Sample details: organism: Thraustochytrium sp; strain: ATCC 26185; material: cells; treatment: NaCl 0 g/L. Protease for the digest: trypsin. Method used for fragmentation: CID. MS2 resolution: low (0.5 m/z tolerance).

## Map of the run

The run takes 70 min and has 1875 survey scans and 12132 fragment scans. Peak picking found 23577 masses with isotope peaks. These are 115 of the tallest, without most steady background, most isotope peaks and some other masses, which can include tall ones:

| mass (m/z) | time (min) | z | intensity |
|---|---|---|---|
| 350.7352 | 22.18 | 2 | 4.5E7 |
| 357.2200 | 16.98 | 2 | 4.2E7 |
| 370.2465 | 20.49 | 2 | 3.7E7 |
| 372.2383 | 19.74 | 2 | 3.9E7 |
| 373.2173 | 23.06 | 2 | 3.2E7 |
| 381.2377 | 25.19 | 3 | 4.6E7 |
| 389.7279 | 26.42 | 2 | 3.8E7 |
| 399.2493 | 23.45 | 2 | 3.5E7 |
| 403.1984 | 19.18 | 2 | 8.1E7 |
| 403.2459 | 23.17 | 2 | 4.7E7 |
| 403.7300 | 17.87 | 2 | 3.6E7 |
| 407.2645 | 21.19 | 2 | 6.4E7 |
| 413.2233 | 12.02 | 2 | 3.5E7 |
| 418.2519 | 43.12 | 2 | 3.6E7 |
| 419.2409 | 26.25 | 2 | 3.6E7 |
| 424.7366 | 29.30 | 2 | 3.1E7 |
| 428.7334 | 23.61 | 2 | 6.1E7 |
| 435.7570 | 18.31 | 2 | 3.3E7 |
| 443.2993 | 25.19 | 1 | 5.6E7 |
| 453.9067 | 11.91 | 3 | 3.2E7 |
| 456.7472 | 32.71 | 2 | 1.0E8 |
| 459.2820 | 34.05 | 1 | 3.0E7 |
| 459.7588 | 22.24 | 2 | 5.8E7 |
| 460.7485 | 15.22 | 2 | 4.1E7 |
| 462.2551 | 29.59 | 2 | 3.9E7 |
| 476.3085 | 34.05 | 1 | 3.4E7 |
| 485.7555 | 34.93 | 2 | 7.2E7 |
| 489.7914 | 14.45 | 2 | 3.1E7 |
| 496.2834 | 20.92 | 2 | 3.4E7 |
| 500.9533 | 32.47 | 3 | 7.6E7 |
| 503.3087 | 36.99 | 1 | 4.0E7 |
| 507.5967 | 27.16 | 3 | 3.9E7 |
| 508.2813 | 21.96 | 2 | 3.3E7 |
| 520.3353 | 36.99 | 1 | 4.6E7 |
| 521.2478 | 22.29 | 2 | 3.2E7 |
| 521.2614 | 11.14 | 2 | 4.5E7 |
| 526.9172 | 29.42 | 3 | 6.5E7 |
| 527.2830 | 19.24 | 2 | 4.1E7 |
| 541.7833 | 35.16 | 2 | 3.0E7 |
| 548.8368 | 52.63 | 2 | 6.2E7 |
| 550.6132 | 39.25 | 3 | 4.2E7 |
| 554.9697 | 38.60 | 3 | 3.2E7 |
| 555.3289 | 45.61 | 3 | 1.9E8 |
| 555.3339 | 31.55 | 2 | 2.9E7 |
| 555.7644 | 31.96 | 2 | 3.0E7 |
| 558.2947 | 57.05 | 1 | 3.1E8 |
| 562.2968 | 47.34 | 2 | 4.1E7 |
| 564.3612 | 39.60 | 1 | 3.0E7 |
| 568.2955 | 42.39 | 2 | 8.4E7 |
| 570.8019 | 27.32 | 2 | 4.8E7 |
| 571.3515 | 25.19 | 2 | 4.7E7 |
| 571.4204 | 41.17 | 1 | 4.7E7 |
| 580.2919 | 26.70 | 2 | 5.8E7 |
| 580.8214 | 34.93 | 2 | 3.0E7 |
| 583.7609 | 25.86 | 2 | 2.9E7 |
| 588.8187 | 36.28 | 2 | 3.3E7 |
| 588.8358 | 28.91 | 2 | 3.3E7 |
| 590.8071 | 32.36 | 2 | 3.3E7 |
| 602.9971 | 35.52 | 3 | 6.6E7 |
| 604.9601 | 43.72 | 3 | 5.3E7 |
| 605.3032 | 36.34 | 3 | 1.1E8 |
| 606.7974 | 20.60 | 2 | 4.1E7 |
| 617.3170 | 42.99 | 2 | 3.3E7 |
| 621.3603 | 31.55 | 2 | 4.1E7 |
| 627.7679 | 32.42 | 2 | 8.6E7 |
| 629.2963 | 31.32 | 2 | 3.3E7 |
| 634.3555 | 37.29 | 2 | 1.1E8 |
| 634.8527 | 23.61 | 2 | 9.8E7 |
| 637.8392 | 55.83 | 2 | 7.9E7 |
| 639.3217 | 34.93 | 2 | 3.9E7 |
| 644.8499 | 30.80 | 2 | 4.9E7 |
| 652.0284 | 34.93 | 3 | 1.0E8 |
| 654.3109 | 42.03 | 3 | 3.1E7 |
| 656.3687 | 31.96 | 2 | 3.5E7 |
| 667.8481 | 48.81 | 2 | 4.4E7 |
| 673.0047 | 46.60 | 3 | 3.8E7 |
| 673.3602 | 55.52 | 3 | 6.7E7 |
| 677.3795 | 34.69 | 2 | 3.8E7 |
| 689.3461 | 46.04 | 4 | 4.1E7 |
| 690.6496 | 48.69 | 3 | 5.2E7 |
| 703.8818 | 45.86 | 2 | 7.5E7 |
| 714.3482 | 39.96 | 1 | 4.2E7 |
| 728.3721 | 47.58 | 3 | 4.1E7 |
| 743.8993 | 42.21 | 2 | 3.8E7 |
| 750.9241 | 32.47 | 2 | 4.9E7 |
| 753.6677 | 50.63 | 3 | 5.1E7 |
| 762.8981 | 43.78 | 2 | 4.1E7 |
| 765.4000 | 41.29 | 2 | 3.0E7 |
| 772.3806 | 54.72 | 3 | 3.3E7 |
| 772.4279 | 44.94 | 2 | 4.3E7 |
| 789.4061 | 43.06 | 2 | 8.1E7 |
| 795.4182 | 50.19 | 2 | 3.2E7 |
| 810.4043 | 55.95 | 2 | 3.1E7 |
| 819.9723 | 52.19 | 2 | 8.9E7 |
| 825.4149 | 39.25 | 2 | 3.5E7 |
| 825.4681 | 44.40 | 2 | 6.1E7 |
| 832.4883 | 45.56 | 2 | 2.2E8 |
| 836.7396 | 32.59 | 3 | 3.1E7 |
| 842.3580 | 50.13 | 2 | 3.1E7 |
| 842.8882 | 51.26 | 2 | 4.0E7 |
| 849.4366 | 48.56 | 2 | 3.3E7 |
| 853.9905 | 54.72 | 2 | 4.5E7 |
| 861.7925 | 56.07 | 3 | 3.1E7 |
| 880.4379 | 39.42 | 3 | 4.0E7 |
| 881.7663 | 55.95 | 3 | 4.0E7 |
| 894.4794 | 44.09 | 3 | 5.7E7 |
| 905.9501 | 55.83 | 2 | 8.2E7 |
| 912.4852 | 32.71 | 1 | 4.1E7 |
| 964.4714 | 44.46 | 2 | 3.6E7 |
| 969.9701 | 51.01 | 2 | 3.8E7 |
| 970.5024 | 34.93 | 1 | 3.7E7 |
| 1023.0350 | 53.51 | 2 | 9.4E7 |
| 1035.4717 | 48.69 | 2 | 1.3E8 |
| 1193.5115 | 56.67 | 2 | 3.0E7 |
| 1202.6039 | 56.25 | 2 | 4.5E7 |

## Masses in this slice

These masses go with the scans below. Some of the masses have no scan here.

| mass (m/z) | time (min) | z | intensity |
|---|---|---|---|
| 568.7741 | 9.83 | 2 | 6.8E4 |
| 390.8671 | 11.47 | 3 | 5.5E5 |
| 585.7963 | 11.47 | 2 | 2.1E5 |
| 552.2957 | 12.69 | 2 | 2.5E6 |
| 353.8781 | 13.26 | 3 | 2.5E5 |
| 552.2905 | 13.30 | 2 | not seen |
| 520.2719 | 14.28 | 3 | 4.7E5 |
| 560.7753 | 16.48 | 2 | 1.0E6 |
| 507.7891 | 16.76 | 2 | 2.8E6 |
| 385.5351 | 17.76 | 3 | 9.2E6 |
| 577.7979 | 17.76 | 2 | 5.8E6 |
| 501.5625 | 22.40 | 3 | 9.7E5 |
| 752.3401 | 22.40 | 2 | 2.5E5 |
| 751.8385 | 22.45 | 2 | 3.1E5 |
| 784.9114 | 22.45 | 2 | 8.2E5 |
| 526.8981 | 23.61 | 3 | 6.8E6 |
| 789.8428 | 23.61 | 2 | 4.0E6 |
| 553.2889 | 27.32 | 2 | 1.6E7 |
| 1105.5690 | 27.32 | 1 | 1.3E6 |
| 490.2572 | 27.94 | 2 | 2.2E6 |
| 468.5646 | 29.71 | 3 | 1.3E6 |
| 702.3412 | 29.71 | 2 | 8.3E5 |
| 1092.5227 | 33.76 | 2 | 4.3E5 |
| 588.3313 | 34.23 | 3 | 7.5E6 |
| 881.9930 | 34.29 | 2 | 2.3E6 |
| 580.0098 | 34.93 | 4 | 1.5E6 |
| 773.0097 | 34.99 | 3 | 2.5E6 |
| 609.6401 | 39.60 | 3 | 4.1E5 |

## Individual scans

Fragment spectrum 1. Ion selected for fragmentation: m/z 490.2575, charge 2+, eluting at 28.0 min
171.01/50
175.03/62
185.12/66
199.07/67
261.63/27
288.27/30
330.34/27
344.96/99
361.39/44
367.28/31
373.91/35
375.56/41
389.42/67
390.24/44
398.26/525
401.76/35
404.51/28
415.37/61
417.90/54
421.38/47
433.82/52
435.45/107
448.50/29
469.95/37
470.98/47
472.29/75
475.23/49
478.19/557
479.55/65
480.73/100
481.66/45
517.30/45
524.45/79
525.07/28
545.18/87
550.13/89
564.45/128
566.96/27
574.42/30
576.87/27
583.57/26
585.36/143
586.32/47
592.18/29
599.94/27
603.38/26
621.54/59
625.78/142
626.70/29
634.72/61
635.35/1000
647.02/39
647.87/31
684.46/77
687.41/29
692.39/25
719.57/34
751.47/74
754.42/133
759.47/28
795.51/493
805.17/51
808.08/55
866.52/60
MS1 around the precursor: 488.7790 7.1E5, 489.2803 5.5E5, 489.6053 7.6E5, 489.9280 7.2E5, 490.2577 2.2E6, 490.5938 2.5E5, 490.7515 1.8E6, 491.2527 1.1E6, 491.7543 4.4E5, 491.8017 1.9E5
Shortlist:
1. LAC(cam)AEFIR	0.99
Peak annotations:
175.03: y1
185.12: b2
288.27: y2
344.96: b3
398.26: y6²⁺ or b4-H2O
435.45: y3
545.18: b5
564.45: y4
635.35: y5
692.39: b6
795.51: y6
866.52: y7

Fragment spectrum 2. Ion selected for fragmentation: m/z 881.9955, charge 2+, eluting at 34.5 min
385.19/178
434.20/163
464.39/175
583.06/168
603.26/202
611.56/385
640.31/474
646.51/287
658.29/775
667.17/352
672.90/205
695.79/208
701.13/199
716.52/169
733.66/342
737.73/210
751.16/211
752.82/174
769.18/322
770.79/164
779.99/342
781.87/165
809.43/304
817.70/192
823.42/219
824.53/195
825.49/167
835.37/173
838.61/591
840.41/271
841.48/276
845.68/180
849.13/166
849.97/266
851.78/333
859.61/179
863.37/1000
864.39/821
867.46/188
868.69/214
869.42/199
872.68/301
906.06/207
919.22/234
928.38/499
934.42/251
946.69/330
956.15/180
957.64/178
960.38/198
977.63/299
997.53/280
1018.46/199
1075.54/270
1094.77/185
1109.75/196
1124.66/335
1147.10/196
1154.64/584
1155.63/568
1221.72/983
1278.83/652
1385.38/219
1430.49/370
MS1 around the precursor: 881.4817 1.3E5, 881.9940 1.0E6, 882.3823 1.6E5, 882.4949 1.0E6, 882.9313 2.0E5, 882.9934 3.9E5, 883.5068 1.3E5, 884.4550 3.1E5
Shortlist:
1. ILEEGPPVAAKPEVWK	0.99
Peak annotations:
611.56: y11²⁺
640.31: y12²⁺ or y5-H2O
658.29: y5
769.18: y14²⁺
835.37: b8
840.41: y7-NH3
872.68: parent-H2O²⁺
928.38: y8
977.63: b10
1124.66: y10
1221.72: y11
1278.83: y12

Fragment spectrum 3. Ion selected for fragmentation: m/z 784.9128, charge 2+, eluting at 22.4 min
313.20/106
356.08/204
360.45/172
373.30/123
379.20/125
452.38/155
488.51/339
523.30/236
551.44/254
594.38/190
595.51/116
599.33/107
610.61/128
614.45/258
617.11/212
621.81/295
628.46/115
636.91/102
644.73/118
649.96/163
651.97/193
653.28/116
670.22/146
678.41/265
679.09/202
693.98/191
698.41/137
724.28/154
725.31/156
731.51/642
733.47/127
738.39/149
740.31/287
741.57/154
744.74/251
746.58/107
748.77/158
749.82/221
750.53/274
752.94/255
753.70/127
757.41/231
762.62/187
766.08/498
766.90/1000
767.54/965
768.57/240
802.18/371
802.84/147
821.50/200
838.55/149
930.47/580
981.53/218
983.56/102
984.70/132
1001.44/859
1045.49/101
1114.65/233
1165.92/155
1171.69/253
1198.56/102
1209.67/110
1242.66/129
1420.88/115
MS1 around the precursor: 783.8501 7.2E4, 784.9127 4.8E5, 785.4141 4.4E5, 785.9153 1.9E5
Shortlist:
1. VLNAGLAQANEQGQR	0.99
Peak annotations:
360.45: y3
488.51: y4
551.44: b6-NH3
599.33: y5-H2O
679.09: y13²⁺
731.51: y6
750.53: b8-NH3
767.54: b8
768.57: b8+i
802.18: y7
821.50: b9-NH3
838.55: b9
930.47: y8
983.56: y9-H2O
1001.44: y9
1114.65: y10
1171.69: y11
1209.67: b12
1242.66: y12

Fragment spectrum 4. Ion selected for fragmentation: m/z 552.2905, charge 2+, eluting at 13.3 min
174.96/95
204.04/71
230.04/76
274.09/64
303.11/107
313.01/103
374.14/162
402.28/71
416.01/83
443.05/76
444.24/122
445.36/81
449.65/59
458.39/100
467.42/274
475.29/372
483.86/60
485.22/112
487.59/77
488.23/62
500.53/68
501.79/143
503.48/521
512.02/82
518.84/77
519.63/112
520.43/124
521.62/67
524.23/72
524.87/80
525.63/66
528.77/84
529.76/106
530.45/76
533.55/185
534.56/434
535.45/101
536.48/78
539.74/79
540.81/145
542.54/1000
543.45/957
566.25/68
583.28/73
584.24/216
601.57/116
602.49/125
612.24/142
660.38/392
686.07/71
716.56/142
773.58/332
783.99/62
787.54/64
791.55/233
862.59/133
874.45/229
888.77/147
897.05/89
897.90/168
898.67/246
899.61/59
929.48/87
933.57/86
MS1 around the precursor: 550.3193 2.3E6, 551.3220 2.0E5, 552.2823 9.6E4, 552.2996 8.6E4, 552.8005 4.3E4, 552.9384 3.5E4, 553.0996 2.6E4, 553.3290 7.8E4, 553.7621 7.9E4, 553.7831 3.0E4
Shortlist:
1. TGATGNVTQVR	0.90
Peak annotations:
402.28: y3
503.48: y4
583.28: b7-H2O
601.57: b7
602.49: y5
716.56: y6
773.58: y7
874.45: y8
929.48: b10

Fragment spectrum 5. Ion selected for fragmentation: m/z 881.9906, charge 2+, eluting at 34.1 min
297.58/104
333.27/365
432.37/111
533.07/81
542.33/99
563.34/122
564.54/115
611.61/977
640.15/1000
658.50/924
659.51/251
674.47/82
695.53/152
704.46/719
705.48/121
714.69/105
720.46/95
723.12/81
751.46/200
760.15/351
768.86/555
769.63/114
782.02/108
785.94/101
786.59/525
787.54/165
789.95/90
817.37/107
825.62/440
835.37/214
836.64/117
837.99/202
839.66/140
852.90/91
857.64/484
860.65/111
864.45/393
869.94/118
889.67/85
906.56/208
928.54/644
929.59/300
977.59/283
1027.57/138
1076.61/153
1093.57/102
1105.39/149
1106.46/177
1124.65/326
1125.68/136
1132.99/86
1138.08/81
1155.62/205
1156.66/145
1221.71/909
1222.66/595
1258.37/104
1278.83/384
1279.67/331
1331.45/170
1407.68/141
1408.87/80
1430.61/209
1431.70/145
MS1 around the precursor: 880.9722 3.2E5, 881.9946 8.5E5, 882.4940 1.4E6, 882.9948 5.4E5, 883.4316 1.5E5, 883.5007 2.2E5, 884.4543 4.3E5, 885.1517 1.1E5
The same precursor as scan 2 and at about the same time. The peaks in common include that scan's b10, y5, y8, y10, y11, y11²⁺, y12 and y14²⁺.
Shortlist:
1. ILEEGPPVAAKPEVWK	0.99
Peak annotations:
333.27: y2
432.37: y3
542.33: b5
611.61: y11²⁺
640.15: y12²⁺
658.50: y5
659.51: y5+i
704.46: y13²⁺
768.86: y14²⁺
786.59: y6
787.54: y6+i
825.62: y15²⁺
835.37: b8
857.64: y7
906.56: b9
928.54: y8
929.59: y8+i
977.59: b10
1027.57: y9
1124.65: y10
1125.68: y10+i
1221.71: y11
1222.66: y11+i
1278.83: y12
1279.67: y12+i
1407.68: y13
1408.87: y13+i

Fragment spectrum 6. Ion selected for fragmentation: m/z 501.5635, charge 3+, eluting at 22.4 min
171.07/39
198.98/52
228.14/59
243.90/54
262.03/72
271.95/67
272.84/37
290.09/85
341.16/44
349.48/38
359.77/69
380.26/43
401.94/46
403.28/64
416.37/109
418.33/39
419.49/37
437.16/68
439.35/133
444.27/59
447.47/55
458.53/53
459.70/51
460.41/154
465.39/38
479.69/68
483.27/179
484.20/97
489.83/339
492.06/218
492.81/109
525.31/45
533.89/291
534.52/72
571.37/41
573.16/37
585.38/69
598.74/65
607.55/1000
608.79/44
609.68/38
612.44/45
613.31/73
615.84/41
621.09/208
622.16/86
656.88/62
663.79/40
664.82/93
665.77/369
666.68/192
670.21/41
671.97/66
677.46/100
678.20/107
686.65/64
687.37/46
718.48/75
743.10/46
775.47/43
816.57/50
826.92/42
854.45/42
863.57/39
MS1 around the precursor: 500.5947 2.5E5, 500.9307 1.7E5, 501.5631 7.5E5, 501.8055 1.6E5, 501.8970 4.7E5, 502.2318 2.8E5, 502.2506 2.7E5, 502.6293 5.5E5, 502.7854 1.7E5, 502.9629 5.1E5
Shortlist:
1. C(cam)EFFNSGGSVKDR	0.99
Peak annotations:
290.09: y2 or b2
359.77: y7²⁺
403.28: y8²⁺
418.33: y3
437.16: b3
460.41: y9²⁺
533.89: y10²⁺
607.55: y11²⁺ or b11²⁺
664.82: b12²⁺
671.97: y12²⁺
718.48: y7

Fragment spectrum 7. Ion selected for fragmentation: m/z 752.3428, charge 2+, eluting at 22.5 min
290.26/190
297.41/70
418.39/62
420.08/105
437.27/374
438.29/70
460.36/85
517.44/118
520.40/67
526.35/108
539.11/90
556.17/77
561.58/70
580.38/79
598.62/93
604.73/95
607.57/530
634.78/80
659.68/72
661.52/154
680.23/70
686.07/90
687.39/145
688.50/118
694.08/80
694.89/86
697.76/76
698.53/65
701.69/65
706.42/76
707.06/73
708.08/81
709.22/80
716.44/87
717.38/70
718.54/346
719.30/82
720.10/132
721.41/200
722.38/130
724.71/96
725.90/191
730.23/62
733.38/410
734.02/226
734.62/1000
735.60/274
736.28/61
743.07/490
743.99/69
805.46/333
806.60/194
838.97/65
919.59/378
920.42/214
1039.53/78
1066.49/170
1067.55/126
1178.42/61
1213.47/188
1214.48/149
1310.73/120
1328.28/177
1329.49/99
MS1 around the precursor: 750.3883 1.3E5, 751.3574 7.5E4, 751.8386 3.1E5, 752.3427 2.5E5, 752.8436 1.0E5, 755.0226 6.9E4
Shortlist:
1. C(cam)EFFNSGGSVKDR picked at isotope +1	0.99
Peak annotations:
290.26: y2 or b2
418.39: y3
437.27: b3
438.29: b3+i
460.36: y9²⁺
517.44: y4
556.17: a4
607.57: y11²⁺ or b11²⁺
661.52: y6
680.23: b5-H2O
718.54: y7
743.07: parent-H2O²⁺
805.46: y8
806.60: y8+i
919.59: y9
920.42: y9+i
1066.49: y10
1213.47: b11 or y11
1310.73: b12-H2O

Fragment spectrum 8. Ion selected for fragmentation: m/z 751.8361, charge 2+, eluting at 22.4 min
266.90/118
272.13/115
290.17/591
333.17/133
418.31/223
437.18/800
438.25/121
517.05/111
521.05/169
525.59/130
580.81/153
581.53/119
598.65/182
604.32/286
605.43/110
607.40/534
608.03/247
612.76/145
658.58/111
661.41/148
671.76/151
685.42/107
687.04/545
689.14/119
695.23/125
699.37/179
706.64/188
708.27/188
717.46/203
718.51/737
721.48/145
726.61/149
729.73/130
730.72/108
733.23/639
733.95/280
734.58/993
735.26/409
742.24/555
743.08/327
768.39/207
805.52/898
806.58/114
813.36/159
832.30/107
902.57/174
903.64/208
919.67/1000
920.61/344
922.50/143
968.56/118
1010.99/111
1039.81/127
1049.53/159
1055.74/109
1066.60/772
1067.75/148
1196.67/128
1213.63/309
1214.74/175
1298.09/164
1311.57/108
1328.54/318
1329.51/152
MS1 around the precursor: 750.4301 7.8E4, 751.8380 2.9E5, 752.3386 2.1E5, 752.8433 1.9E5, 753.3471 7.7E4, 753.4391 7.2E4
The same neutral mass as scan 6, at another charge and at about the same time. Shared peaks include that scan's b3, y3 and y7.
Shortlist:
1. C(cam)EFFNSGGSVKDR	0.99
Peak annotations:
272.13: b2-H2O
290.17: y2 or b2
418.31: y3
437.18: b3
438.25: b3+i
604.32: y5
605.43: y5+i
607.40: y11²⁺ or b11²⁺
661.41: y6
718.51: y7
768.39: b6-NH3
805.52: y8
806.58: y8+i
919.67: y9
920.61: y9+i
1049.53: y10-NH3
1066.60: y10
1067.75: y10+i
1196.67: y11-NH3
1213.63: y11
1214.74: y11+i
1311.57: b12-NH3
1328.54: b12
1329.51: b12+i

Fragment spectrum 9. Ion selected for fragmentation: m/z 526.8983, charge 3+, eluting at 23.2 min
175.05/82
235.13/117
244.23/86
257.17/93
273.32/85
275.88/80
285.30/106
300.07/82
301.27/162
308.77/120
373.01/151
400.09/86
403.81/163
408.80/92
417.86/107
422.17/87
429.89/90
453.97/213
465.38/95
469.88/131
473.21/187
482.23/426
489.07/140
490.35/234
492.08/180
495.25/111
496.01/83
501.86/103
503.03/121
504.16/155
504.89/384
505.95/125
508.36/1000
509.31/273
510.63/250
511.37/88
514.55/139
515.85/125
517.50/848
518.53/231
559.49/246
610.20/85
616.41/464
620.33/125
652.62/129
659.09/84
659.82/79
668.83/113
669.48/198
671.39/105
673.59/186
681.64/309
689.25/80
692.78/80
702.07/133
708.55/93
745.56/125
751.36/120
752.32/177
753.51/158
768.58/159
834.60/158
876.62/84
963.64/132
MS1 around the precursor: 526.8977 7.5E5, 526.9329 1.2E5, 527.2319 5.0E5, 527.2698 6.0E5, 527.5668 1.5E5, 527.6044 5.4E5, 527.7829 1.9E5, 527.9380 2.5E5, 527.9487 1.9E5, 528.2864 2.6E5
Shortlist:
1. C(cam)HTGASGYEGPWTR	0.90
Peak annotations:
417.86: b8²⁺
482.23: b9²⁺
559.49: y4 or b11²⁺
616.41: y5
652.62: b12²⁺
671.39: b7
745.56: y6
834.60: b8
963.64: b9

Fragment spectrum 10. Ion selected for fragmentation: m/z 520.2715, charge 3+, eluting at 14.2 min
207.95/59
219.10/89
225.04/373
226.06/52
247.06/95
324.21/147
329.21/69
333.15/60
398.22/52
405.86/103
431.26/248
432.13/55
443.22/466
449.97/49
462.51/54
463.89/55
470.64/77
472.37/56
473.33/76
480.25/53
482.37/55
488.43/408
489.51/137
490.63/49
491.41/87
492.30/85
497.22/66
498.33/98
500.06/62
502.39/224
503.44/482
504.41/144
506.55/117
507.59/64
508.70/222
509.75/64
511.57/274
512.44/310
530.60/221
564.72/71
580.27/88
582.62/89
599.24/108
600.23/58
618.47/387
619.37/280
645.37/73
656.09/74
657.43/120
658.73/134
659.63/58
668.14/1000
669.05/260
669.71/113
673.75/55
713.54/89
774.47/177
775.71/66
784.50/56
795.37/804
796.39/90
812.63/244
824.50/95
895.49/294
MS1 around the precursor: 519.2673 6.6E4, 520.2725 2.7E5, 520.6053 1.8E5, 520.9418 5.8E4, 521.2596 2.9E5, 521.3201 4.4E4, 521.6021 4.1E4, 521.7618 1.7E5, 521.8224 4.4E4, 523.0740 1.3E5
Shortlist:
1. SHVAYVKEDVGAQR	0.99
Peak annotations:
225.04: b2
324.21: b3
431.26: y4
432.13: y4+i
491.41: y13³⁺
506.55: b9-H2O²⁺
512.44: y5-H2O
618.47: y11²⁺
645.37: y6
657.43: b6
668.14: y12²⁺
774.47: y7

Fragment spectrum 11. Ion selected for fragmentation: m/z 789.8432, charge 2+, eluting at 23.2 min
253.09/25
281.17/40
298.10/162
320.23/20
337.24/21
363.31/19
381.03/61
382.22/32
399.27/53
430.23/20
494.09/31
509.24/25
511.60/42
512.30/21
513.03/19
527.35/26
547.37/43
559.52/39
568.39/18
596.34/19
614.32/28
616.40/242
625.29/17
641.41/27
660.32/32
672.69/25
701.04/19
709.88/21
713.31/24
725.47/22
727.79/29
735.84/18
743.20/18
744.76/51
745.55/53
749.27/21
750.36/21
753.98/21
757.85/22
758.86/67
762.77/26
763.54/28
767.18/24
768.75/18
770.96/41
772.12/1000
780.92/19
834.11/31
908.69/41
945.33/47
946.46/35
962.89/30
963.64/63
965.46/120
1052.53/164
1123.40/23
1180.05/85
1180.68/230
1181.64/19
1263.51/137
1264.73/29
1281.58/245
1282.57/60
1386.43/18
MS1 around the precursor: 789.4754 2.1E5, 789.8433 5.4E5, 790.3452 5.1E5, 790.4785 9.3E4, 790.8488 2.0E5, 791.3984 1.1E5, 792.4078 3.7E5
The same neutral mass as scan 9, at another charge and at about the same time. Recurring here: that scan's b9, y5 and y6.
Shortlist:
1. C(cam)HTGASGYEGPWTR	0.99
Peak annotations:
298.10: b2
399.27: b3
509.24: b5-H2O
527.35: b5
559.52: y4
596.34: b6-H2O
614.32: b6
616.40: y5
641.41: y12²⁺
709.88: y13²⁺
745.55: y6
908.69: y7
945.33: b9-H2O
946.46: b9-H2O+i
963.64: b9
965.46: y8
1052.53: y9
1180.68: y11
1181.64: y11+i
1263.51: y12-H2O
1281.58: y12
1282.57: y12+i

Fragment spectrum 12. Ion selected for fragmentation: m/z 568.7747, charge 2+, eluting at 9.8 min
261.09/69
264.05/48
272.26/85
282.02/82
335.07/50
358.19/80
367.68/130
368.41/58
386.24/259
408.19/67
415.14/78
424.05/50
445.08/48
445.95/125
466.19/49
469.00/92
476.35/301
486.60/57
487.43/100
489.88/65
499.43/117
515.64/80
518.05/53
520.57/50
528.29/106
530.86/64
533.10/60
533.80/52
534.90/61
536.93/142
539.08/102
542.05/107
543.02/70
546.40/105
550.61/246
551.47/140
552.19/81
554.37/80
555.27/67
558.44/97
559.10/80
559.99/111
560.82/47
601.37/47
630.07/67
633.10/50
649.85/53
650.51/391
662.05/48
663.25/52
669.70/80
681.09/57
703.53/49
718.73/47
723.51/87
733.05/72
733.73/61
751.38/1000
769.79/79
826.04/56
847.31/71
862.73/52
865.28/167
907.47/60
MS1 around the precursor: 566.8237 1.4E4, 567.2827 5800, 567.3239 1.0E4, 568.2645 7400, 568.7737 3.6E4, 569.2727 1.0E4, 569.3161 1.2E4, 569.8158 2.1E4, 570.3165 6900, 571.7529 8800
Shortlist:
1. SAAGVTSSGM(ox)PR	0.99
Peak annotations:
272.26: y2
358.19: a5
386.24: b5
476.35: y4
487.43: b6
546.40: a7 or y5-NH3
559.99: parent-H2O²⁺
650.51: y6
751.38: y7
907.47: y9

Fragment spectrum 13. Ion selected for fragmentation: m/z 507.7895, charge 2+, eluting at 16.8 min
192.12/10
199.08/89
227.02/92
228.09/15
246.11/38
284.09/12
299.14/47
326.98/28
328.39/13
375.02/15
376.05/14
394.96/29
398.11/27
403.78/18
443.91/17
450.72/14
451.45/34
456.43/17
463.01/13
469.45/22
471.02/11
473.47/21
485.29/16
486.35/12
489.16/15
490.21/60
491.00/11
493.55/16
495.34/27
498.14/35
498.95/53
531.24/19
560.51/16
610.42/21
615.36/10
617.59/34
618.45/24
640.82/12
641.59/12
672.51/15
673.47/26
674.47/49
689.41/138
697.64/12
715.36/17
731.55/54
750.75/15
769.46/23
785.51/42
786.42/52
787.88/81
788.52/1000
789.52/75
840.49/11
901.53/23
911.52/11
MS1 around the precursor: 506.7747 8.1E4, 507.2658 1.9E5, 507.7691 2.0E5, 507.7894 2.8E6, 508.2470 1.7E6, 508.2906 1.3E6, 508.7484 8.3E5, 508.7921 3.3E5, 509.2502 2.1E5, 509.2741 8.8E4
Shortlist:
1. IIGGGGSNIAR	0.99
Peak annotations:
199.08: a2
227.02: b2
246.11: y2
394.96: y9²⁺
398.11: b5
451.45: y10²⁺
473.47: y4
498.95: parent-H2O²⁺
674.47: y7
731.55: y8
769.46: b9
788.52: y9
789.52: y9+i
901.53: y10

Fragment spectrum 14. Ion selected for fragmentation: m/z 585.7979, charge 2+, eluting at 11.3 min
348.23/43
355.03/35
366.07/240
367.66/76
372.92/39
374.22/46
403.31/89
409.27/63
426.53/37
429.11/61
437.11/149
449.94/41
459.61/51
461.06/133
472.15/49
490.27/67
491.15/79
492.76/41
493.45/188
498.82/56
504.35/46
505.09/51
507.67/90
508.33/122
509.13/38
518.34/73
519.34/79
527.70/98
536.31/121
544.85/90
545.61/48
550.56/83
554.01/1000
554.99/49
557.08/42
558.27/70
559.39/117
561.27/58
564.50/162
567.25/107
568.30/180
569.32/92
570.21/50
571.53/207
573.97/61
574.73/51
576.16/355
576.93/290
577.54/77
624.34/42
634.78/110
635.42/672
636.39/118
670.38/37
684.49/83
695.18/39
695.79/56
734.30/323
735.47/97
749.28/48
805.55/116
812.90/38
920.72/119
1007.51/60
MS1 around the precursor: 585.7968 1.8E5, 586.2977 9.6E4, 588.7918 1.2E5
Shortlist:
1. YSDAVAAAM(ox)KK	0.99
Peak annotations:
348.23: b3-H2O
366.07: b3
403.31: y8²⁺
409.27: a4
437.11: b4
461.06: y9²⁺
493.45: y4
508.33: a5
518.34: b5-H2O
536.31: b5
564.50: y5
635.42: y6
636.39: y6+i
734.30: y7
735.47: y7+i
749.28: b8
805.55: y8
920.72: y9

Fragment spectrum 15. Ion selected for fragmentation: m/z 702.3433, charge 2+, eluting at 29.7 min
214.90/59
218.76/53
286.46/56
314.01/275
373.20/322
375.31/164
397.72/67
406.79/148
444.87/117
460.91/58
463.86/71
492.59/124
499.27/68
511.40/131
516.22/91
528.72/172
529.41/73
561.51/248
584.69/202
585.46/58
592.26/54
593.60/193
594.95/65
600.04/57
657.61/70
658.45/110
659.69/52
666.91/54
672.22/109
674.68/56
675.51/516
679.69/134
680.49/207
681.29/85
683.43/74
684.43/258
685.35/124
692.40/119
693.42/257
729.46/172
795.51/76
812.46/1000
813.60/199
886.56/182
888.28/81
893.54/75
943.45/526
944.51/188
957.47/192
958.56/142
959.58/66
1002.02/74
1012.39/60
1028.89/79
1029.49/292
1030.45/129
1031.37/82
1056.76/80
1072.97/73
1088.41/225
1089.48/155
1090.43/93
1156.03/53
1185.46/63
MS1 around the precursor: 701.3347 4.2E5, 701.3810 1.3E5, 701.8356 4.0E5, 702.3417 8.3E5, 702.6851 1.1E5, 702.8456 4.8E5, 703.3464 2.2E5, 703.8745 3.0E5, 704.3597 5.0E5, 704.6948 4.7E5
Shortlist:
1. AFELMHNGESLR	0.99
Peak annotations:
375.31: y3
406.79: y7²⁺
561.51: y5
592.26: b5
593.60: y10²⁺
666.91: y11²⁺
675.51: y6
693.42: parent-H2O²⁺
729.46: b6
795.51: y7-NH3
812.46: y7
813.60: y7+i
943.45: y8
944.51: y8+i
1012.39: b9-NH3
1029.49: b9
1030.45: b9+i
1056.76: y9
1185.46: y10

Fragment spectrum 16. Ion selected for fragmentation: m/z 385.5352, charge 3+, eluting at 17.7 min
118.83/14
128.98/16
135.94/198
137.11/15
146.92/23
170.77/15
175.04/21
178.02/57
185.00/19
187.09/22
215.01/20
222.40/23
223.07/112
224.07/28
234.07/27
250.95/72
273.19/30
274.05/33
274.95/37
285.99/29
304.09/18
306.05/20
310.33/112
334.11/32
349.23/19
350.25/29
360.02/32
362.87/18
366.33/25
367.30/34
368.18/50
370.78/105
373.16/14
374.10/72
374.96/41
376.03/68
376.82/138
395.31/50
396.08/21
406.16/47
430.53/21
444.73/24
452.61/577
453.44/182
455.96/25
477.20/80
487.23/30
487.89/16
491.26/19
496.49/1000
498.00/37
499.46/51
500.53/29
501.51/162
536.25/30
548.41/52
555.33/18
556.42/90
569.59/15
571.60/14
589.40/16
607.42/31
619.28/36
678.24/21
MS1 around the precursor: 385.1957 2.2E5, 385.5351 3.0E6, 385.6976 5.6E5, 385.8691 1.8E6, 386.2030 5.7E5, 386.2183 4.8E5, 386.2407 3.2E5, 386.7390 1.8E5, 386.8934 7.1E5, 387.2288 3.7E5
Compared with scan 14, the neutral mass is about 16.00 Da lighter. The peaks in common include scan 14's b5. Moved by the same mass, divided by the ion's charge: that scan's y4 to 477.20, y6 to 619.28, y8²⁺ to 395.31, y9²⁺ to 452.61.
Shortlist:
1. YSDAVAAAMKK	0.99
Peak annotations:
135.94: imm. Y
223.07: a2
250.95: b2
310.33: y6²⁺
395.31: y8²⁺
406.16: y3
452.61: y9²⁺
477.20: y4
496.49: y10²⁺
536.25: b5
619.28: y6
678.24: b7

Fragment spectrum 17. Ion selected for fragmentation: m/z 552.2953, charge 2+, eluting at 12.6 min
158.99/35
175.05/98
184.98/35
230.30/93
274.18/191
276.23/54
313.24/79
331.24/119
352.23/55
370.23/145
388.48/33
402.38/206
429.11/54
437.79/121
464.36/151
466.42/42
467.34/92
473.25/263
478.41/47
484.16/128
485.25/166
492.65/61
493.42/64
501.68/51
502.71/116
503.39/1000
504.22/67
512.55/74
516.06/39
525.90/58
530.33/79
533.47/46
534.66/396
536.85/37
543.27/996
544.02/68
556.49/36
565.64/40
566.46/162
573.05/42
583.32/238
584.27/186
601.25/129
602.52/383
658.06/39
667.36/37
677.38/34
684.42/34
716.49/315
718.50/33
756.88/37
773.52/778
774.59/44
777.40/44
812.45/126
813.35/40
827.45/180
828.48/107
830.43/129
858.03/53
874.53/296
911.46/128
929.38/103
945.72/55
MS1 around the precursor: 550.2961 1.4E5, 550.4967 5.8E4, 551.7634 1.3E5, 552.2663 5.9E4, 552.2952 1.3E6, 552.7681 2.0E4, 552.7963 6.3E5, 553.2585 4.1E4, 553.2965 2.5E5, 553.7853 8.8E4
The same precursor as scan 4. Recurring here: scan 4's b7, y3, y4, y5, y6, y7 and y8.
Shortlist:
1. TGATGNVTQVR	0.99
Peak annotations:
175.05: y1
230.30: b3
274.18: y2
313.24: b4-H2O
331.24: b4
370.23: b5-H2O
402.38: y3
437.79: y8²⁺
464.36: y9-H2O²⁺
473.25: y9²⁺
485.25: b6-NH3
503.39: y4
504.22: y4+i
543.27: parent-H2O²⁺
583.32: b7-H2O
601.25: b7
602.52: y5
684.42: b8-H2O
716.49: y6
773.52: y7
774.59: y7+i
812.45: b9-H2O
830.43: b9
874.53: y8
911.46: b10-H2O
945.72: y9

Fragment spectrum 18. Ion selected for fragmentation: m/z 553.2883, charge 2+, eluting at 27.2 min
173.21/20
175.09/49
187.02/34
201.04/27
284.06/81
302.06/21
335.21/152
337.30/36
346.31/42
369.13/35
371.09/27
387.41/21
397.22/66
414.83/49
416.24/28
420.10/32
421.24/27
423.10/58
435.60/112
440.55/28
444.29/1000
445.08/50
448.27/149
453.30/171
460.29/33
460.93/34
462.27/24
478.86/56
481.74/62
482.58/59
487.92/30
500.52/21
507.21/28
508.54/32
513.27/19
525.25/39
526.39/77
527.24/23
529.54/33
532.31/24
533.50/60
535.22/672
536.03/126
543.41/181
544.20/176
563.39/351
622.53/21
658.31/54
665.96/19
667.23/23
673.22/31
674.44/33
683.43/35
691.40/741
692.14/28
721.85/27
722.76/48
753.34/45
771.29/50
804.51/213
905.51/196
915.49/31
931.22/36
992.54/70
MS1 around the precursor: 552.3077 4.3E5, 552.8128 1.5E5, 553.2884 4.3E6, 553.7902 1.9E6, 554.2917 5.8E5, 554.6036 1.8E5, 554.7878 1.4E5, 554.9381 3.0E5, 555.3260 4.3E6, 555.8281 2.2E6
Shortlist:
1. LSTLQDIC(cam)R	0.99
Peak annotations:
173.21: a2
175.09: y1
335.21: y2
397.22: b4-H2O
444.29: y7-H2O²⁺
448.27: y3
453.30: y7²⁺
526.39: b5-NH3
527.24: b5-NH3+i
543.41: b5
563.39: y4
658.31: b6
674.44: y5-NH3
691.40: y5
804.51: y6
905.51: y7
992.54: y8

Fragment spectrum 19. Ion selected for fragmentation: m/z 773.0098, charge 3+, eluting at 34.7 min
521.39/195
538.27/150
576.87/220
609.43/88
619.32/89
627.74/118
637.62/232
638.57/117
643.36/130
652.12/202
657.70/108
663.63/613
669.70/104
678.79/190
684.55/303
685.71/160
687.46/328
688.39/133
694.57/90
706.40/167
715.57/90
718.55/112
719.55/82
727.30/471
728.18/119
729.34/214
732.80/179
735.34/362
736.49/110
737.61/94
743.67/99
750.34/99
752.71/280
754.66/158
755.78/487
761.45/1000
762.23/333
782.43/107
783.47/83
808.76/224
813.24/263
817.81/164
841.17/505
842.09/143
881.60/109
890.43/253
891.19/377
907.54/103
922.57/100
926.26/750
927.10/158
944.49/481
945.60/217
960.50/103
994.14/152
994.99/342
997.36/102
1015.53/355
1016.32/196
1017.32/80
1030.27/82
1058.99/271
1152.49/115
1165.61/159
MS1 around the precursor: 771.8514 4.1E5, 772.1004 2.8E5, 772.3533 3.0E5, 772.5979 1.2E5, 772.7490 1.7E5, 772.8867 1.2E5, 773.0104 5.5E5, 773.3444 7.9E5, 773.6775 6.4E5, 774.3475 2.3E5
Shortlist:
1. NSGAHAVVEGAGDHAMEYMTGGR	0.99
Peak annotations:
521.39: y5
538.27: b6
652.12: b14²⁺
684.55: y6
685.71: y6+i
687.46: b15²⁺ or y20³⁺
727.30: y14²⁺
735.34: y22³⁺
813.24: y7
841.17: y16²⁺
922.57: b10
926.26: y18²⁺
944.49: y8
945.60: y8+i
1015.53: y9
1030.27: y20²⁺
1152.49: y10
1165.61: b13

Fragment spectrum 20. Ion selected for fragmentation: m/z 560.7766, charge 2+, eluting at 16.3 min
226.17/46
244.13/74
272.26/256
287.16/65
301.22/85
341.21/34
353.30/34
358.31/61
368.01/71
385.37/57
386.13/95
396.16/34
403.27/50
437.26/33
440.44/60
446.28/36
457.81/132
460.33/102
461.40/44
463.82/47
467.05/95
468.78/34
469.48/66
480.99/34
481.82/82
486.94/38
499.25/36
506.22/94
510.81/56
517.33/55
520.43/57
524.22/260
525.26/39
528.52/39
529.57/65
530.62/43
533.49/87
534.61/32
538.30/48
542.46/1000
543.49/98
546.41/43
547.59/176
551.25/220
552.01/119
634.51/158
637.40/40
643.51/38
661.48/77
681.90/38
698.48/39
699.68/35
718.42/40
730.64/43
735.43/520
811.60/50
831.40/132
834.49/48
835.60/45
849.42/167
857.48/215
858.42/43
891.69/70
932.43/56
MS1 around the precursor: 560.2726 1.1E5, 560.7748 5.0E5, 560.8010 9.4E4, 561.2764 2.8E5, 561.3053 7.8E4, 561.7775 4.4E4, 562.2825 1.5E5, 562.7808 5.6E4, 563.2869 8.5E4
Against scan 12, the neutral mass is about 16.00 Da lighter. Recurring here: scan 12's y2. Shifted by that mass: that scan's y4 to 460.33, y6 to 634.51, y7 to 735.43.
Shortlist:
1. SAAGVTSSGMPR	0.99
Peak annotations:
272.26: y2
287.16: b4
358.31: a5
385.37: y3-H2O
386.13: b5 or y3-NH3
403.27: y3
460.33: y4
461.40: y4+i
481.82: y10²⁺
547.59: y5
634.51: y6
643.51: b8-H2O
661.48: b8
735.43: y7
831.40: b10-H2O
834.49: y8
849.42: b10

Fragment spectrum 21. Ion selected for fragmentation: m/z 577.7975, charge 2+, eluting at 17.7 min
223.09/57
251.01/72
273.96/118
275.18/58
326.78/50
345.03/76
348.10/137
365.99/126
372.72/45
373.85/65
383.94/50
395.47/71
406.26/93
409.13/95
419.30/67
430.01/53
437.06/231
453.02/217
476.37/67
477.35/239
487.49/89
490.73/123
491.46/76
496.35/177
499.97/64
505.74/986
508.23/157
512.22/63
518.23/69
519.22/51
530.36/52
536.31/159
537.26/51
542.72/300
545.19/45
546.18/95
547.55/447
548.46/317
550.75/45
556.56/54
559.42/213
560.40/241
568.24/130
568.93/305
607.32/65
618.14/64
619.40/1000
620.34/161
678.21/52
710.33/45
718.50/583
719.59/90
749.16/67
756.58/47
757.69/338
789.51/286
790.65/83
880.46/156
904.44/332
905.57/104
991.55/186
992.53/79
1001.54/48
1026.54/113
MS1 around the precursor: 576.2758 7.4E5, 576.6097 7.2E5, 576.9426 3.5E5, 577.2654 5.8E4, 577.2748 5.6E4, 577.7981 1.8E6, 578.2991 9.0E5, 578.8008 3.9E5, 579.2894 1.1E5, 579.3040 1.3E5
Same neutral mass as scan 16, in a different charge state and at about the same time. Recurring here: scan 16's b5, b7, y3, y4, y6, y8²⁺, y9²⁺ and y10²⁺.
Shortlist:
1. YSDAVAAAMKK	0.99
Peak annotations:
223.09: a2
251.01: b2
348.10: b3-H2O
395.47: y8²⁺
406.26: y3
409.13: a4
419.30: b4-H2O
437.06: b4
453.02: y9²⁺
477.35: y4
487.49: y10-H2O²⁺
496.35: y10²⁺
508.23: a5
518.23: b5-H2O
530.36: y5-H2O
536.31: b5
537.26: b5+i
568.93: parent-H2O²⁺
607.32: b6
619.40: y6
620.34: y6+i
678.21: b7
718.50: y7
719.59: y7+i
789.51: y8
790.65: y8+i
880.46: b9
904.44: y9
905.57: y9+i
991.55: y10
992.53: y10+i

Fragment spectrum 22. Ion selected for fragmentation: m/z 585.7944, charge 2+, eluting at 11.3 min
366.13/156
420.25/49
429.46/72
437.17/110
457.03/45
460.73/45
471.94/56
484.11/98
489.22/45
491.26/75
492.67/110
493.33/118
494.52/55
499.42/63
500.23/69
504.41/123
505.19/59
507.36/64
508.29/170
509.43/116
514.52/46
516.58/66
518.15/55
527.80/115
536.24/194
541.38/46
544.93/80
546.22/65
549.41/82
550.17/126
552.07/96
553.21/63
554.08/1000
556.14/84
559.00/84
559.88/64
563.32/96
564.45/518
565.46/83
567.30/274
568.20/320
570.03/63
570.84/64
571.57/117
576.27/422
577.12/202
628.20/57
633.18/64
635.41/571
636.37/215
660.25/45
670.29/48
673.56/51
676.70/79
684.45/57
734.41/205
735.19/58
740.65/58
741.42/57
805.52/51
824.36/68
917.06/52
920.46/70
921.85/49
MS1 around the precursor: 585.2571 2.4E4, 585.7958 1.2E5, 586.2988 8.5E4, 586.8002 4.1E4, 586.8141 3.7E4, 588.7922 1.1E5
The same precursor as scan 14 and at about the same time. Shared peaks include scan 14's b4, b5, y4, y5, y6, y7, y8 and y9.
Shortlist:
1. YSDAVAAAM(ox)KK	0.99
Peak annotations:
366.13: b3
437.17: b4
493.33: y4
504.41: y10²⁺
508.29: a5
518.15: b5-H2O
536.24: b5
564.45: y5
565.46: y5+i
635.41: y6
636.37: y6+i
660.25: b7-H2O
734.41: y7
805.52: y8
920.46: y9

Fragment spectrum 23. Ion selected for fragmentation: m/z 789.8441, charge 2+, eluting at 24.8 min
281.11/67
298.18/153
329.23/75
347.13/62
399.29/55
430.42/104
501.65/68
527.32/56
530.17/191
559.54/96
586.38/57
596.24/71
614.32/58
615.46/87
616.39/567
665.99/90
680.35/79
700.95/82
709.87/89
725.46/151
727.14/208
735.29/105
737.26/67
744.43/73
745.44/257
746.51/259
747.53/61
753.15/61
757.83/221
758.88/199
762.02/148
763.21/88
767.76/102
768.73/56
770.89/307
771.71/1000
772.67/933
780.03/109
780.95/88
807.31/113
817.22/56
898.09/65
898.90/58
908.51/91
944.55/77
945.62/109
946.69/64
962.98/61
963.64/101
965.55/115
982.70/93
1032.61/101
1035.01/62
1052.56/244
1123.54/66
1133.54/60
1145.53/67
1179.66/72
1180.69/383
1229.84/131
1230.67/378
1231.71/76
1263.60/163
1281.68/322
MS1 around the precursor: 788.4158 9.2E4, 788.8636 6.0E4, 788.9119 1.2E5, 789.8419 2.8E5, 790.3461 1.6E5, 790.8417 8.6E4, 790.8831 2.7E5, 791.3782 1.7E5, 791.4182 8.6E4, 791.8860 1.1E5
Same precursor as scan 11, but 2 min later. Shared peaks include scan 11's y5, y6, y7, y8, y9, y11, y12 and y13²⁺.
Shortlist:
1. C(cam)HTGASGYEGPWTR	0.99
Peak annotations:
281.11: b2-NH3
298.18: b2
399.29: b3
527.32: b5
559.54: y4 or b11²⁺
586.38: a6
596.24: b6-H2O
614.32: b6
616.39: y5
700.95: y13-H2O²⁺
709.87: y13²⁺
745.44: y6
908.51: y7
965.55: y8
1052.56: y9
1123.54: y10
1180.69: y11
1263.60: y12-H2O
1281.68: y12

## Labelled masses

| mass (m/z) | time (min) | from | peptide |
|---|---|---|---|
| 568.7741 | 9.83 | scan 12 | SAAGVTSSGM(ox)PR |
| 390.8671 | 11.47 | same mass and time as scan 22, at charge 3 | YSDAVAAAM(ox)KK |
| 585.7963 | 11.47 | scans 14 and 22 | YSDAVAAAM(ox)KK |
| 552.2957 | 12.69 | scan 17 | TGATGNVTQVR |
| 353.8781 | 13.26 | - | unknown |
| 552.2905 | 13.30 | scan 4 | TGATGNVTQVR |
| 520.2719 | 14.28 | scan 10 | SHVAYVKEDVGAQR |
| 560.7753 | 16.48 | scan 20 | SAAGVTSSGMPR |
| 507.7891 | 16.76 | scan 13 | IIGGGGSNIAR |
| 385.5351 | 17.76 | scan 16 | YSDAVAAAMKK |
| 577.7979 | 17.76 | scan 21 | YSDAVAAAMKK |
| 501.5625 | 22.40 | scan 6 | C(cam)EFFNSGGSVKDR |
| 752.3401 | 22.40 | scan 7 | C(cam)EFFNSGGSVKDR picked at isotope +1 |
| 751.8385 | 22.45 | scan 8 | C(cam)EFFNSGGSVKDR |
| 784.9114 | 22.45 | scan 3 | VLNAGLAQANEQGQR |
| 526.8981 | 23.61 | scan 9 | C(cam)HTGASGYEGPWTR |
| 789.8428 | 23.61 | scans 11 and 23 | C(cam)HTGASGYEGPWTR |
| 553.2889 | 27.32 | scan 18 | LSTLQDIC(cam)R |
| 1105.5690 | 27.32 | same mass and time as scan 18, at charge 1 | LSTLQDIC(cam)R |
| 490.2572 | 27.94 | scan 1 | LAC(cam)AEFIR |
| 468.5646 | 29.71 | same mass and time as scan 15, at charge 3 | AFELMHNGESLR |
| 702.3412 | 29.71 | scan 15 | AFELMHNGESLR |
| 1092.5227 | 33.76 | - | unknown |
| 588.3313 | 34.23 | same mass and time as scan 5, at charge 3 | ILEEGPPVAAKPEVWK |
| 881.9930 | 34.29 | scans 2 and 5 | ILEEGPPVAAKPEVWK |
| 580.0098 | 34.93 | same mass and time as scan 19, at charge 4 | NSGAHAVVEGAGDHAMEYMTGGR |
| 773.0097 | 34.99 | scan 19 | NSGAHAVVEGAGDHAMEYMTGGR |
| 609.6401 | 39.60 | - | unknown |